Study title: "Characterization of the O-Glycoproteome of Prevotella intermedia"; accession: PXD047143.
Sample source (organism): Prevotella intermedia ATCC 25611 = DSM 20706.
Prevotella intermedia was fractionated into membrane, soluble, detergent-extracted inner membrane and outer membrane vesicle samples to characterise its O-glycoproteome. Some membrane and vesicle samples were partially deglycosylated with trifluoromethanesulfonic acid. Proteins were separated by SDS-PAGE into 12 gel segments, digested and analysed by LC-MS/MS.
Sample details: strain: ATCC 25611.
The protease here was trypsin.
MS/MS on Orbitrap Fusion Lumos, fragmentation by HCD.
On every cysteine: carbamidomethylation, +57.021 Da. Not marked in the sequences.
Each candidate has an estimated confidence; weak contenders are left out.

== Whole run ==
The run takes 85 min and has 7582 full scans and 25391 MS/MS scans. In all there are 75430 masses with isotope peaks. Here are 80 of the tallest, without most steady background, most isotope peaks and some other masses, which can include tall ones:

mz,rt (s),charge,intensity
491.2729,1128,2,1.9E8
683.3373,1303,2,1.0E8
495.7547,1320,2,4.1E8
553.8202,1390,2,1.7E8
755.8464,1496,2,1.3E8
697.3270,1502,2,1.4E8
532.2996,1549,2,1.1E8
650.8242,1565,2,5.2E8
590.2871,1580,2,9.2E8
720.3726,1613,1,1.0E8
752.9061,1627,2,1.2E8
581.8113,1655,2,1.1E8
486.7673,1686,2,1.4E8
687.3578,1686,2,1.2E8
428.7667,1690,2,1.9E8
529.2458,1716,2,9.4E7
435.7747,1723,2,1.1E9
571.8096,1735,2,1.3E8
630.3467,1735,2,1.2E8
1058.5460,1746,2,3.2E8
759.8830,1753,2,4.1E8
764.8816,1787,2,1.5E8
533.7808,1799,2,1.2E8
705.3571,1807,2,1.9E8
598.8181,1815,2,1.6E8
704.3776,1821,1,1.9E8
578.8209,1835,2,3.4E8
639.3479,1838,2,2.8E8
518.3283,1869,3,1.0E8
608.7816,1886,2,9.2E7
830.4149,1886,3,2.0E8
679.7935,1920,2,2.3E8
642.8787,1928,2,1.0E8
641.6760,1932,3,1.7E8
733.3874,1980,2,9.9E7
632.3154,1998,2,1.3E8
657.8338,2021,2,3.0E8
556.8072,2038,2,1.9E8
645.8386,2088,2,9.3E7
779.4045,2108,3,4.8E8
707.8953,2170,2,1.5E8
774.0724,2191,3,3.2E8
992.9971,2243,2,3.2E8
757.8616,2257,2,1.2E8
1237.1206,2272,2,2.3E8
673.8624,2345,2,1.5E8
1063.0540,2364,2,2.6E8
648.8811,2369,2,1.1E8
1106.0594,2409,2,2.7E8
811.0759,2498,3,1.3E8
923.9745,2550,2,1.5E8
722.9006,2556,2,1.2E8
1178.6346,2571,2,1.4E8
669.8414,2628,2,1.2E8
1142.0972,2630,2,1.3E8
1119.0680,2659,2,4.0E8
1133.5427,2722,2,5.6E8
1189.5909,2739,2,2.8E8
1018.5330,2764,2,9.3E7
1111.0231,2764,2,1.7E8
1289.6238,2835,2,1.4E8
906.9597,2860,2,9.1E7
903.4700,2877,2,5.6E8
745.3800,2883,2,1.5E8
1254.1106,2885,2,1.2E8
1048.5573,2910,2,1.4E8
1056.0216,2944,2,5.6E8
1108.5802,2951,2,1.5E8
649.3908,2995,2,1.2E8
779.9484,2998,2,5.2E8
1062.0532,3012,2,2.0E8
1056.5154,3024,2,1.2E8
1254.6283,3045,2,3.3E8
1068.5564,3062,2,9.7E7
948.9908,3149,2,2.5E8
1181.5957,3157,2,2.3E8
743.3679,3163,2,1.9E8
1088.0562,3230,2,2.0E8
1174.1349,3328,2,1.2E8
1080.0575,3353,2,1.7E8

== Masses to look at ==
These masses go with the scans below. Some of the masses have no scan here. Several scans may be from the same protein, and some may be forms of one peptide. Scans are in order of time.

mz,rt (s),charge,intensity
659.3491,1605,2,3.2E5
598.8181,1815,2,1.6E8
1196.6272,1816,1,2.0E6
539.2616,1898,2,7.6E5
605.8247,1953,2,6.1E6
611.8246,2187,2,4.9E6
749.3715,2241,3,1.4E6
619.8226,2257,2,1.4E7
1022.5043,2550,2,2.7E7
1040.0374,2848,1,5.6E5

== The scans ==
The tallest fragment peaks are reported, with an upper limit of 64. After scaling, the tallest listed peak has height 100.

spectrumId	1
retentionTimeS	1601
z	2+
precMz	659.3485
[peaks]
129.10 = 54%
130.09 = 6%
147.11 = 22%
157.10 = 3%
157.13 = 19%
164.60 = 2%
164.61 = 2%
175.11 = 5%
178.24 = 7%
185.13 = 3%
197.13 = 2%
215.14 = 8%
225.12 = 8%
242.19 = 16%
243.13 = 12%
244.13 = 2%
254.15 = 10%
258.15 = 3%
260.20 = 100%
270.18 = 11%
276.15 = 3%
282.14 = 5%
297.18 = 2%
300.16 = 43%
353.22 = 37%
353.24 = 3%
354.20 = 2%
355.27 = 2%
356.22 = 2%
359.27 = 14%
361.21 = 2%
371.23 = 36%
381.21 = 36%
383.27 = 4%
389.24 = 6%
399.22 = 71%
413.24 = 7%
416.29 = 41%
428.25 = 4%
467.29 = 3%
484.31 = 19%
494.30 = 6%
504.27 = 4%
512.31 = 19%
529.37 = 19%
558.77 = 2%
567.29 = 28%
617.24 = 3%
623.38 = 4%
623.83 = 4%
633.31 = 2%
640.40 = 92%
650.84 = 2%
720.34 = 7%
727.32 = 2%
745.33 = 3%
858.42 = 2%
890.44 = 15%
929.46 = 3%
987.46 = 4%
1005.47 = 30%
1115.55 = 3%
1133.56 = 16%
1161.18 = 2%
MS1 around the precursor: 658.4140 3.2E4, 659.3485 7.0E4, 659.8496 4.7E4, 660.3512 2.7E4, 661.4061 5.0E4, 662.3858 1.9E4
Peak annotations: 147.11 -> y1 +K; 276.15 -> y2 +E; 389.24 -> y3 +L; 504.27 -> y4 +D; 633.31 -> y5 +E; 720.34 -> y6 +S; 890.44 -> y8 +GL; 1005.47 -> y9 +D; 1133.56 -> y10 +K; 567.29 -> y10++; 623.83 -> y11++ +I; 185.13 -> b2 +AI; 428.25 -> b4 +KD; 929.46 -> b9; 129.10 -> y1-H2O; 130.09 -> y1-NH3; 258.15 -> y2-H2O; 371.23 -> y3-H2O; 987.46 -> y9-H2O; 1115.55 -> y10-H2O; 558.77 -> y10-NH3++; 157.13 -> a2; 650.84 -> p-NH3++
Ranking: {"AIKDGLSEDLEK": "99%"}
Protein: Ribosome-recycling factor (frr, A0A0H5B560)

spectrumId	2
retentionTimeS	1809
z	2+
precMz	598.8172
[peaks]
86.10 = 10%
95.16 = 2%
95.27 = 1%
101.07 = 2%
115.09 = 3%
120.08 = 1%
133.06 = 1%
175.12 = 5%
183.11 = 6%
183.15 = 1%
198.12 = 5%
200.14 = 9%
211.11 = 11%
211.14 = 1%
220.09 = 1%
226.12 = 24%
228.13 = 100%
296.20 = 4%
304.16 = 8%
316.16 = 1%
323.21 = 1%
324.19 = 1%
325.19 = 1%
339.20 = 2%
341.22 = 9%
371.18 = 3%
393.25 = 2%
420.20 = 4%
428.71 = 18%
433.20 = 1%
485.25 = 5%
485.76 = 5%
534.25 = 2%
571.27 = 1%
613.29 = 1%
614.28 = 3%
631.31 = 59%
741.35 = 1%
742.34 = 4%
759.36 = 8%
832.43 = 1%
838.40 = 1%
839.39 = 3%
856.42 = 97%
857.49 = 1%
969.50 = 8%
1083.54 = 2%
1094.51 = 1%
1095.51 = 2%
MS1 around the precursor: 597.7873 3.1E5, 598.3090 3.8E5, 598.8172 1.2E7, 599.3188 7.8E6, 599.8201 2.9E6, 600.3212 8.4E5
Peak annotations: 175.12 -> y1 +R; 304.16 -> y2 +E; 433.20 -> y3 +E; 534.25 -> y4 +T; 631.31 -> y5 +P; 316.16 -> y5++; 759.36 -> y6 +Q; 856.42 -> y7 +P; 428.71 -> y7++; 969.50 -> y8 +L; 485.25 -> y8++; 1083.54 -> y9 +N; 228.13 -> b2 +LN; 341.22 -> b3 +L; 613.29 -> y5-H2O; 614.28 -> y5-NH3; 741.35 -> y6-H2O; 742.34 -> y6-NH3; 371.18 -> y6-H2O++; 838.40 -> y7-H2O; 839.39 -> y7-NH3; 420.20 -> y7-NH3++; 211.11 -> b2-NH3; 323.21 -> b3-H2O; 324.19 -> b3-NH3; 200.14 -> a2; 183.15 -> internal-LP-CO; 198.12 -> internal-PQ-CO; 211.14 -> internal-LP; 226.12 -> internal-PQ; 325.19 -> internal-NLP; 339.20 -> internal-LPQ; 86.10 -> Imm-L/I; 101.07 -> Imm-Q; 485.76 -> y8++ iso1
Ranking: {"LNLPQPTEER": "99%"}
Protein: Ribosome-recycling factor (frr, A0A0H5B560)

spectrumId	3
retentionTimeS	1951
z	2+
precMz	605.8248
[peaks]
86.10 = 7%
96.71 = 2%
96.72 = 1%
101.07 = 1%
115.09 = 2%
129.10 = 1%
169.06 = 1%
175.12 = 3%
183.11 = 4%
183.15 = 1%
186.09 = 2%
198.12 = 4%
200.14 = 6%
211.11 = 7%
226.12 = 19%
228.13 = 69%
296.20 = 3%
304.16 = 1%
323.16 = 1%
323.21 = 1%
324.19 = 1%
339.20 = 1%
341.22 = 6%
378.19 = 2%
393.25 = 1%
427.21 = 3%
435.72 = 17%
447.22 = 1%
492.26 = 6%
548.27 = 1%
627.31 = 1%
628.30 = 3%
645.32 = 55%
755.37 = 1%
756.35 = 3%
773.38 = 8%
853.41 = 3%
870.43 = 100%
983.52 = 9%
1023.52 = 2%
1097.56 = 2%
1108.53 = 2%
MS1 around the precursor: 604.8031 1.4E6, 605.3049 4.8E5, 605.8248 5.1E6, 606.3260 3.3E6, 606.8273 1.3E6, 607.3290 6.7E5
Relative to scan 2, the neutral mass is about 14.02 Da heavier. Shared peaks include that scan's b2, b3, y1 and y2. Shifted by that mass, divided by the ion's charge: that scan's y3 to 447.22, y4 to 548.27, y5 to 645.32, y5++ to 323.16, y6 to 773.38.
Peak annotations: 175.12 -> y1 +R; 304.16 -> y2 +E; 447.22 -> y3 +E[Methyl]; 548.27 -> y4 +T; 645.32 -> y5 +P; 323.16 -> y5++; 773.38 -> y6 +Q; 870.43 -> y7 +P; 435.72 -> y7++; 983.52 -> y8 +L; 492.26 -> y8++; 1097.56 -> y9 +N; 228.13 -> b2 +LN; 341.22 -> b3 +L; 627.31 -> y5-H2O; 628.30 -> y5-NH3; 755.37 -> y6-H2O; 756.35 -> y6-NH3; 378.19 -> y6-H2O++; 853.41 -> y7-NH3; 427.21 -> y7-NH3++; 211.11 -> b2-NH3; 323.21 -> b3-H2O; 324.19 -> b3-NH3; 200.14 -> a2; 198.12 -> internal-PQ-CO; 226.12 -> internal-PQ; 339.20 -> internal-LPQ; 86.10 -> Imm-L/I; 101.07 -> Imm-Q
Ranking: {"LNLPQPTE[Methyl]ER": "85%"}
Protein: Ribosome-recycling factor (frr, A0A0H5B560)

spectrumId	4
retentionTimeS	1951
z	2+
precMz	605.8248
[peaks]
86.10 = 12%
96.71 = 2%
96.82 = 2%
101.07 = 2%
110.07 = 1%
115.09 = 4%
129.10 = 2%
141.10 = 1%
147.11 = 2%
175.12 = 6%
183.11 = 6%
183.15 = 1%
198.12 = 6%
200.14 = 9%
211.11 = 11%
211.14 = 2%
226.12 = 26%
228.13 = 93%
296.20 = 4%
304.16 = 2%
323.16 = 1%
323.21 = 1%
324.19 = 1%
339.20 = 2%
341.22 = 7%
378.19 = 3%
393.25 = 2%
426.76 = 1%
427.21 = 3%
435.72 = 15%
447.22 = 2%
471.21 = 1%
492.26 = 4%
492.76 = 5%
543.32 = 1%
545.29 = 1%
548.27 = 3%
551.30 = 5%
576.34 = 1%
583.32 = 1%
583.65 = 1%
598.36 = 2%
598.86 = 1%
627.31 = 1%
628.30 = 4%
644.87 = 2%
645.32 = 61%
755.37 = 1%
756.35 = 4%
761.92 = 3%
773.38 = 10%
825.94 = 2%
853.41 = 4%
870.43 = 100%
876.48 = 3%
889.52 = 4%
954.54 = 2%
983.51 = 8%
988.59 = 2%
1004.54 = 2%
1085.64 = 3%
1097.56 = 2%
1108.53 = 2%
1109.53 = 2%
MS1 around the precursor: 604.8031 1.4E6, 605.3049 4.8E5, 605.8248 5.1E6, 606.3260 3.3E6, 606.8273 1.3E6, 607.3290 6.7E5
Same precursor as scan 3 and at about the same time. Shared peaks include scan 3's y5, y5++, y6, y7, y7++, y8, y8++ and y9.
Peak annotations: 175.12 -> y1 +R; 304.16 -> y2 +E; 447.22 -> y3 +E[Methyl]; 548.27 -> y4 +T; 645.32 -> y5 +P; 323.16 -> y5++; 773.38 -> y6 +Q; 870.43 -> y7 +P; 435.72 -> y7++; 983.51 -> y8 +L; 492.26 -> y8++; 1097.56 -> y9 +N; 228.13 -> b2 +LN; 341.22 -> b3 +L; 627.31 -> y5-H2O; 628.30 -> y5-NH3; 755.37 -> y6-H2O; 756.35 -> y6-NH3; 378.19 -> y6-H2O++; 853.41 -> y7-NH3; 427.21 -> y7-NH3++; 211.11 -> b2-NH3; 323.21 -> b3-H2O; 324.19 -> b3-NH3; 200.14 -> a2; 183.15 -> internal-LP-CO; 198.12 -> internal-PQ-CO; 211.14 -> internal-LP; 226.12 -> internal-PQ; 339.20 -> internal-LPQ; 471.21 -> internal-PTE[Methyl]E; 86.10 -> Imm-L/I; 101.07 -> Imm-Q; 492.76 -> y8++ iso1
Ranking: {"LNLPQPTE[Methyl]ER": "85%", "LNLPQPTEE[Methyl]R": "5%"}
The site of the modification is ambiguous.
Protein: Ribosome-recycling factor (frr, A0A0H5B560)

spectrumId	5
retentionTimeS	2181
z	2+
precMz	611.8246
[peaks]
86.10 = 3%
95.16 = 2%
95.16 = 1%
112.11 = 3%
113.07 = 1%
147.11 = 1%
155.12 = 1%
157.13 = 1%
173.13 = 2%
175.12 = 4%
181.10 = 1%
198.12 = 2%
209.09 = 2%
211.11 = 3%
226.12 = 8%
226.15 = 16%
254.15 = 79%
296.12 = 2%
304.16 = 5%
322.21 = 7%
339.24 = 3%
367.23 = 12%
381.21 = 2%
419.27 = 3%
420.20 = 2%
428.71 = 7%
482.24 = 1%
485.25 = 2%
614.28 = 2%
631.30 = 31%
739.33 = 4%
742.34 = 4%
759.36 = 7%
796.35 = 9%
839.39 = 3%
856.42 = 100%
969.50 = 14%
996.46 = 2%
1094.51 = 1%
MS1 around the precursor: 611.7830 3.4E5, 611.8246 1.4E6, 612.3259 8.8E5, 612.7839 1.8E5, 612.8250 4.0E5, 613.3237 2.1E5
Against scan 2, this peptide measures about 26.01 Da heavier. The peaks in common include that scan's y1, y2, y5, y6, y7, y7++, y8 and y8++. Shifted by that mass: scan 2's b2 to 254.15, b3 to 367.23.
Peak annotations: 175.12 -> y1 +R; 304.16 -> y2 +E; 631.30 -> y5 +PTE; 759.36 -> y6 +Q; 856.42 -> y7 +P; 428.71 -> y7++; 969.50 -> y8 +L; 485.25 -> y8++; 254.15 -> b2 +[Delta:H(2)C(2)]-LN; 367.23 -> b3 +L; 614.28 -> y5-NH3; 742.34 -> y6-NH3; 839.39 -> y7-NH3; 420.20 -> y7-NH3++; 112.11 -> a1; 226.15 -> a2; 339.24 -> a3; 198.12 -> internal-PQ-CO; 226.12 -> internal-PQ; 86.10 -> Imm-L/I
Ranking: {"[Delta:H(2)C(2)]-LNLPQPTEER": "85%"}
Protein: Ribosome-recycling factor (frr, A0A0H5B560)

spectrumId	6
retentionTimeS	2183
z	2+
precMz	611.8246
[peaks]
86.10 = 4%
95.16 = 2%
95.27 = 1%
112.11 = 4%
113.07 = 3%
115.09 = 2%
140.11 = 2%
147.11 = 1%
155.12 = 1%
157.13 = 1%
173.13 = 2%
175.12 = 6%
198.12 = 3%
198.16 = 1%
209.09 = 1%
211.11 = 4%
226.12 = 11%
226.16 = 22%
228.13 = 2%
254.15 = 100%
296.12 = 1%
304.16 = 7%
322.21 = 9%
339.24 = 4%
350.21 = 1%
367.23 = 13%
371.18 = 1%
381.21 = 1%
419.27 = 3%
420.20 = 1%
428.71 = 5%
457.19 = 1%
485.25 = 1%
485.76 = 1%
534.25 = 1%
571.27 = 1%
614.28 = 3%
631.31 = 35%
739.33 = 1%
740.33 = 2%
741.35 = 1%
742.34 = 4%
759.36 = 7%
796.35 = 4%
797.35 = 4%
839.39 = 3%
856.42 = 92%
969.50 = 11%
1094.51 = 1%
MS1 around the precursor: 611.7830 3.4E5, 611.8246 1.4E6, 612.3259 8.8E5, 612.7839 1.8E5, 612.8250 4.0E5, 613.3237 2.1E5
Same precursor as scan 5 and at about the same time. The peaks in common include that scan's y1, y2, y5, y6, y7, y7++, y8 and y8++.
Peak annotations: 175.12 -> y1 +R; 304.16 -> y2 +E; 534.25 -> y4 +TE; 631.31 -> y5 +P; 759.36 -> y6 +Q; 856.42 -> y7 +P; 428.71 -> y7++; 969.50 -> y8 +L; 485.25 -> y8++; 140.11 -> b1 +[Delta:H(2)C(2)]-L; 254.15 -> b2 +N; 367.23 -> b3 +L; 614.28 -> y5-NH3; 741.35 -> y6-H2O; 742.34 -> y6-NH3; 371.18 -> y6-H2O++; 839.39 -> y7-NH3; 420.20 -> y7-NH3++; 350.21 -> b3-NH3; 112.11 -> a1; 226.16 -> a2; 339.24 -> a3; 198.12 -> internal-PQ-CO; 226.12 -> internal-PQ; 228.13 -> internal-NL; 457.19 -> internal-PTEE; 86.10 -> Imm-L/I; 485.76 -> y8++ iso1
Ranking: {"[Delta:H(2)C(2)]-LNLPQPTEER": "85%"}
Protein: Ribosome-recycling factor (frr, A0A0H5B560)

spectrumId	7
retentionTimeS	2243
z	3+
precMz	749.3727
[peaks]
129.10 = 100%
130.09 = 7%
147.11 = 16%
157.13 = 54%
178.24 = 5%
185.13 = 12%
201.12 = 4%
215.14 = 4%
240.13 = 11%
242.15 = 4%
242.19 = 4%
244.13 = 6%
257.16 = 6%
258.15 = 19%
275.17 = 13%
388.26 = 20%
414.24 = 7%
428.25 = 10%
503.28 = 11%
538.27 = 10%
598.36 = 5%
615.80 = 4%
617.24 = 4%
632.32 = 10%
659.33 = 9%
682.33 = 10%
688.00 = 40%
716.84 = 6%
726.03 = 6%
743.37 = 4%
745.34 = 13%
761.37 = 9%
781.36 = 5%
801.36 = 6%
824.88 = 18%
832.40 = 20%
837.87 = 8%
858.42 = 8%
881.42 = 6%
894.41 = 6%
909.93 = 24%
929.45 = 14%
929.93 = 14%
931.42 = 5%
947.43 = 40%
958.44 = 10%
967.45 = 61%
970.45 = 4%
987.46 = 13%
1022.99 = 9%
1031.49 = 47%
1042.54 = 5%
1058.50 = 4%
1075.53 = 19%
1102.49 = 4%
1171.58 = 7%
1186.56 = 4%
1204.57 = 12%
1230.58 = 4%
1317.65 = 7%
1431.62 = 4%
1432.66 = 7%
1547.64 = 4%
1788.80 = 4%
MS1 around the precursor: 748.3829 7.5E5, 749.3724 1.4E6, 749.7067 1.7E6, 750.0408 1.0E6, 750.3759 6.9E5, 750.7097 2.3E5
Compared with scan 1, this peptide measures about 928.41 Da heavier. The peaks in common include that scan's b2, b4, b9 and y1. Moved by the same mass, divided by the ion's charge: that scan's y2 to 1204.57 (y10 here), y3 to 1317.65 (y11 here), y10++ to 1031.49 (y18++ here).
Peak annotations: 147.11 -> y1 +K; 275.17 -> y2 +Q; 388.26 -> y3 +L; 503.28 -> y4 +D; 632.32 -> y5 +E; 761.37 -> y6 +E; 832.40 -> y7 +A; 947.43 -> y8 +D; 1075.53 -> y9 +K; 538.27 -> y9++; 1204.57 -> y10 +E; 1317.65 -> y11 +L; 659.33 -> y11++; 716.84 -> y12++ +D; 781.36 -> y13++ +E; 824.88 -> y14++ +S; 881.42 -> y15++ +L; 909.93 -> y16++ +G; 967.45 -> y17++ +D; 1031.49 -> y18++ +K; 688.00 -> y18+++; 185.13 -> b2 +AI; 428.25 -> b4 +KD; 598.36 -> b6 +GL; 929.45 -> b9 +SED; 1042.54 -> b10 +L; 1171.58 -> b11 +E; 743.37 -> b14++ +KDA; 929.93 -> b17++ +EED; 129.10 -> y1-H2O; 130.09 -> y1-NH3; 257.16 -> y2-H2O; 258.15 -> y2-NH3; 1058.50 -> y9-NH3; 1186.56 -> y10-H2O; 958.44 -> y17-H2O++; 1022.99 -> y18-NH3++; 157.13 -> a2; 201.12 -> internal-LS; 242.15 -> internal-LQ; 242.19 -> internal-IK; 244.13 -> internal-KD; 414.24 -> internal-IKDG
Ranking: {"AIKDGLSEDLEKDAEEDLQK": "99%"}
Protein: Ribosome-recycling factor (frr, A0A0H5B560)

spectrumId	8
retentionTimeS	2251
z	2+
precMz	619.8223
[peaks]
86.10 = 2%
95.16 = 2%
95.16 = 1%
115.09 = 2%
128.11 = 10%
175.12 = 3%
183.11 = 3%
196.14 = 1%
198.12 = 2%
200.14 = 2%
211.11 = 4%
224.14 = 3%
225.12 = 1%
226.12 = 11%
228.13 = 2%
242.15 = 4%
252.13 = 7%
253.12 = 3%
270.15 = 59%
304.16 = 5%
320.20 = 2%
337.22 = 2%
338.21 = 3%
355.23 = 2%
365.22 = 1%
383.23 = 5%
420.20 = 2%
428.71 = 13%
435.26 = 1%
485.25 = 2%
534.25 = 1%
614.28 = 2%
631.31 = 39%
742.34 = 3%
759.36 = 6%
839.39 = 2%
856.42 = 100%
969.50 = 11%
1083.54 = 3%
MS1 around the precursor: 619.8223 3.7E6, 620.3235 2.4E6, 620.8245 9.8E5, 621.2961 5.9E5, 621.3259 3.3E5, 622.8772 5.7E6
Relative to scan 2, the neutral mass is about 42.01 Da heavier. Recurring here: scan 2's y4, y5, y6, y7, y7++, y8, y8++ and y9. Moved by the same mass: that scan's b2 to 270.15, b3 to 383.23.
Peak annotations: 175.12 -> y1 +R; 304.16 -> y2 +E; 534.25 -> y4 +TE; 631.31 -> y5 +P; 759.36 -> y6 +Q; 856.42 -> y7 +P; 428.71 -> y7++; 969.50 -> y8 +L; 485.25 -> y8++; 1083.54 -> y9 +N; 270.15 -> b2 +[Acetyl]-LN; 383.23 -> b3 +L; 614.28 -> y5-NH3; 742.34 -> y6-NH3; 839.39 -> y7-NH3; 420.20 -> y7-NH3++; 252.13 -> b2-H2O; 253.12 -> b2-NH3; 365.22 -> b3-H2O; 128.11 -> a1; 242.15 -> a2; 355.23 -> a3; 198.12 -> internal-PQ-CO; 200.14 -> internal-NL-CO; 226.12 -> internal-PQ; 228.13 -> internal-NL; 86.10 -> Imm-L/I
Ranking: {"[Acetyl]-LNLPQPTEER": "80%"}
Protein: Ribosome-recycling factor (frr, A0A0H5B560), if the peptide is right

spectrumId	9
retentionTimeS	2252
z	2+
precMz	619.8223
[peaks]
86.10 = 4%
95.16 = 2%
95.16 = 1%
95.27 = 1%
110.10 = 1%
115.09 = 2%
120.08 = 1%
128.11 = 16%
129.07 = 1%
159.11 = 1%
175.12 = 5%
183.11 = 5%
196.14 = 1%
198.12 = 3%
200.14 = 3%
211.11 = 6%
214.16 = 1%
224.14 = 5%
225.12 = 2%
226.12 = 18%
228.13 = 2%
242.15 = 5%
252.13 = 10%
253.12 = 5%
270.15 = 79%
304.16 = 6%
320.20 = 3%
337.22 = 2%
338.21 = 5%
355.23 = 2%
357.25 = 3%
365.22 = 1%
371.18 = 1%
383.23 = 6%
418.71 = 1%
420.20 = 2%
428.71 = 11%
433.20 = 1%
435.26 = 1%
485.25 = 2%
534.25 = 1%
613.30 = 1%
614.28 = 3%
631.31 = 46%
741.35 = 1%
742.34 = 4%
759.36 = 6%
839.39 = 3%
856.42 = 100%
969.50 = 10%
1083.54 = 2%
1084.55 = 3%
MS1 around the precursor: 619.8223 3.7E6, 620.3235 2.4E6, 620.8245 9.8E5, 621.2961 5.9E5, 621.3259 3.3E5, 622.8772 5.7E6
Against scan 2, this peptide measures about 42.01 Da heavier. The peaks in common include scan 2's y4, y5, y6, y7, y7++, y8, y8++ and y9. Moved by the same mass: scan 2's b2 to 270.15, b3 to 383.23.
Peak annotations: 175.12 -> y1 +R; 304.16 -> y2 +E; 433.20 -> y3 +E; 534.25 -> y4 +T; 631.31 -> y5 +P; 759.36 -> y6 +Q; 856.42 -> y7 +P; 428.71 -> y7++; 969.50 -> y8 +L; 485.25 -> y8++; 1083.54 -> y9 +N; 270.15 -> b2 +[Acetyl]-LN; 383.23 -> b3 +L; 613.30 -> y5-H2O; 614.28 -> y5-NH3; 741.35 -> y6-H2O; 742.34 -> y6-NH3; 371.18 -> y6-H2O++; 839.39 -> y7-NH3; 420.20 -> y7-NH3++; 252.13 -> b2-H2O; 253.12 -> b2-NH3; 365.22 -> b3-H2O; 128.11 -> a1; 242.15 -> a2; 355.23 -> a3; 198.12 -> internal-PQ-CO; 200.14 -> internal-NL-CO; 226.12 -> internal-PQ; 228.13 -> internal-NL; 86.10 -> Imm-L/I; 1084.55 -> y9 iso1
Ranking: {"[Acetyl]-LNLPQPTEER": "80%"}
Protein: Ribosome-recycling factor (frr, A0A0H5B560), if the peptide is right

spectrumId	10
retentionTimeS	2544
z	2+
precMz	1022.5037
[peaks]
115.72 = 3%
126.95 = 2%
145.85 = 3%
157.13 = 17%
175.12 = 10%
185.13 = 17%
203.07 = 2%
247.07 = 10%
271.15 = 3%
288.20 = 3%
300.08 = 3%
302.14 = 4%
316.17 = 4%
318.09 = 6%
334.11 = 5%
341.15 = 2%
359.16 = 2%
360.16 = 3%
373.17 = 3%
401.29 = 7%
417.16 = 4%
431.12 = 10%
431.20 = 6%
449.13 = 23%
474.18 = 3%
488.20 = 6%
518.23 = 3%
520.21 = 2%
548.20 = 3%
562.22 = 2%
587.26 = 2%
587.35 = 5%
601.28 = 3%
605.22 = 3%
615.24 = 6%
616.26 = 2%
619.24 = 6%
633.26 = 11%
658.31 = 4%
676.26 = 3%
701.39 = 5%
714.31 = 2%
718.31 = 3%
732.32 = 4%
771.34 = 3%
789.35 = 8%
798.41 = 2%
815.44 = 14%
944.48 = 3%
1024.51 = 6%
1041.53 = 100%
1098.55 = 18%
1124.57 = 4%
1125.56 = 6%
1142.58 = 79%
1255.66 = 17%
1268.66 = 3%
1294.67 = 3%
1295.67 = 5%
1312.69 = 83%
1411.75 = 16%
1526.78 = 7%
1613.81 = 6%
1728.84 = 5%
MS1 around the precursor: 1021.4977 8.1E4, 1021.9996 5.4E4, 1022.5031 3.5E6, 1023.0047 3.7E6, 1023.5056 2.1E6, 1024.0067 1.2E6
Peak annotations: 175.12 -> y1 +R; 288.20 -> y2 +I; 401.29 -> y3 +L; 587.35 -> y5 +GE; 701.39 -> y6 +N; 815.44 -> y7 +N; 944.48 -> y8 +E; 1041.53 -> y9 +P; 1142.58 -> y10 +T; 1255.66 -> y11 +I; 1312.69 -> y12 +G; 1411.75 -> y13 +V; 1526.78 -> y14 +D; 1613.81 -> y15 +S; 1728.84 -> y16 +D; 185.13 -> b2 +AI; 316.17 -> b3 +M; 431.20 -> b4 +D; 518.23 -> b5 +S; 633.26 -> b6 +D; 732.32 -> b7 +V; 789.35 -> b8 +G; 798.41 -> y7-NH3; 1024.51 -> y9-NH3; 1124.57 -> y10-H2O; 1125.56 -> y10-NH3; 1294.67 -> y12-H2O; 1295.67 -> y12-NH3; 615.24 -> b6-H2O; 714.31 -> b7-H2O; 771.34 -> b8-H2O; 157.13 -> a2; 203.07 -> internal-DS; 247.07 -> internal-MD; 300.08 -> internal-DSD-H2O; 302.14 -> internal-SDV; 318.09 -> internal-DSD; 334.11 -> internal-MDS; 341.15 -> internal-PEN; 359.16 -> internal-SDVG; 360.16 -> internal-IMD; 417.16 -> internal-DSDV; 449.13 -> internal-MDSD
Ranking: {"AIMDSDVGITPENNGELIR": "99%"}
Protein: Ribosome-recycling factor (frr, A0A0H5B560)

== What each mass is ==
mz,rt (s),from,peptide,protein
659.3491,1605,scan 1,AIKDGLSEDLEK,frr
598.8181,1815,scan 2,LNLPQPTEER,frr
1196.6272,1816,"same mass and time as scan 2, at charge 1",LNLPQPTEER,frr
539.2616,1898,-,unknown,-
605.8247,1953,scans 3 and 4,LNLPQPTE[Methyl]ER,frr
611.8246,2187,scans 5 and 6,[Delta:H(2)C(2)]-LNLPQPTEER,frr
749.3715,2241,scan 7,AIKDGLSEDLEKDAEEDLQK,frr
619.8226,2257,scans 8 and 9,[Acetyl]-LNLPQPTEER (uncertain),"frr, if the peptide is right"
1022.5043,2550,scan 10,AIMDSDVGITPENNGELIR,frr
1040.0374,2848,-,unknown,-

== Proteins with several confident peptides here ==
- Scans 1, 2, 3, 4, 5, 6, 7 and 10: 4 peptides of Ribosome-recycling factor (frr, A0A0H5B560). These scans cover residues 83-111 and 144-163 of its 186 residues. Scans 8 and 9 may belong here too.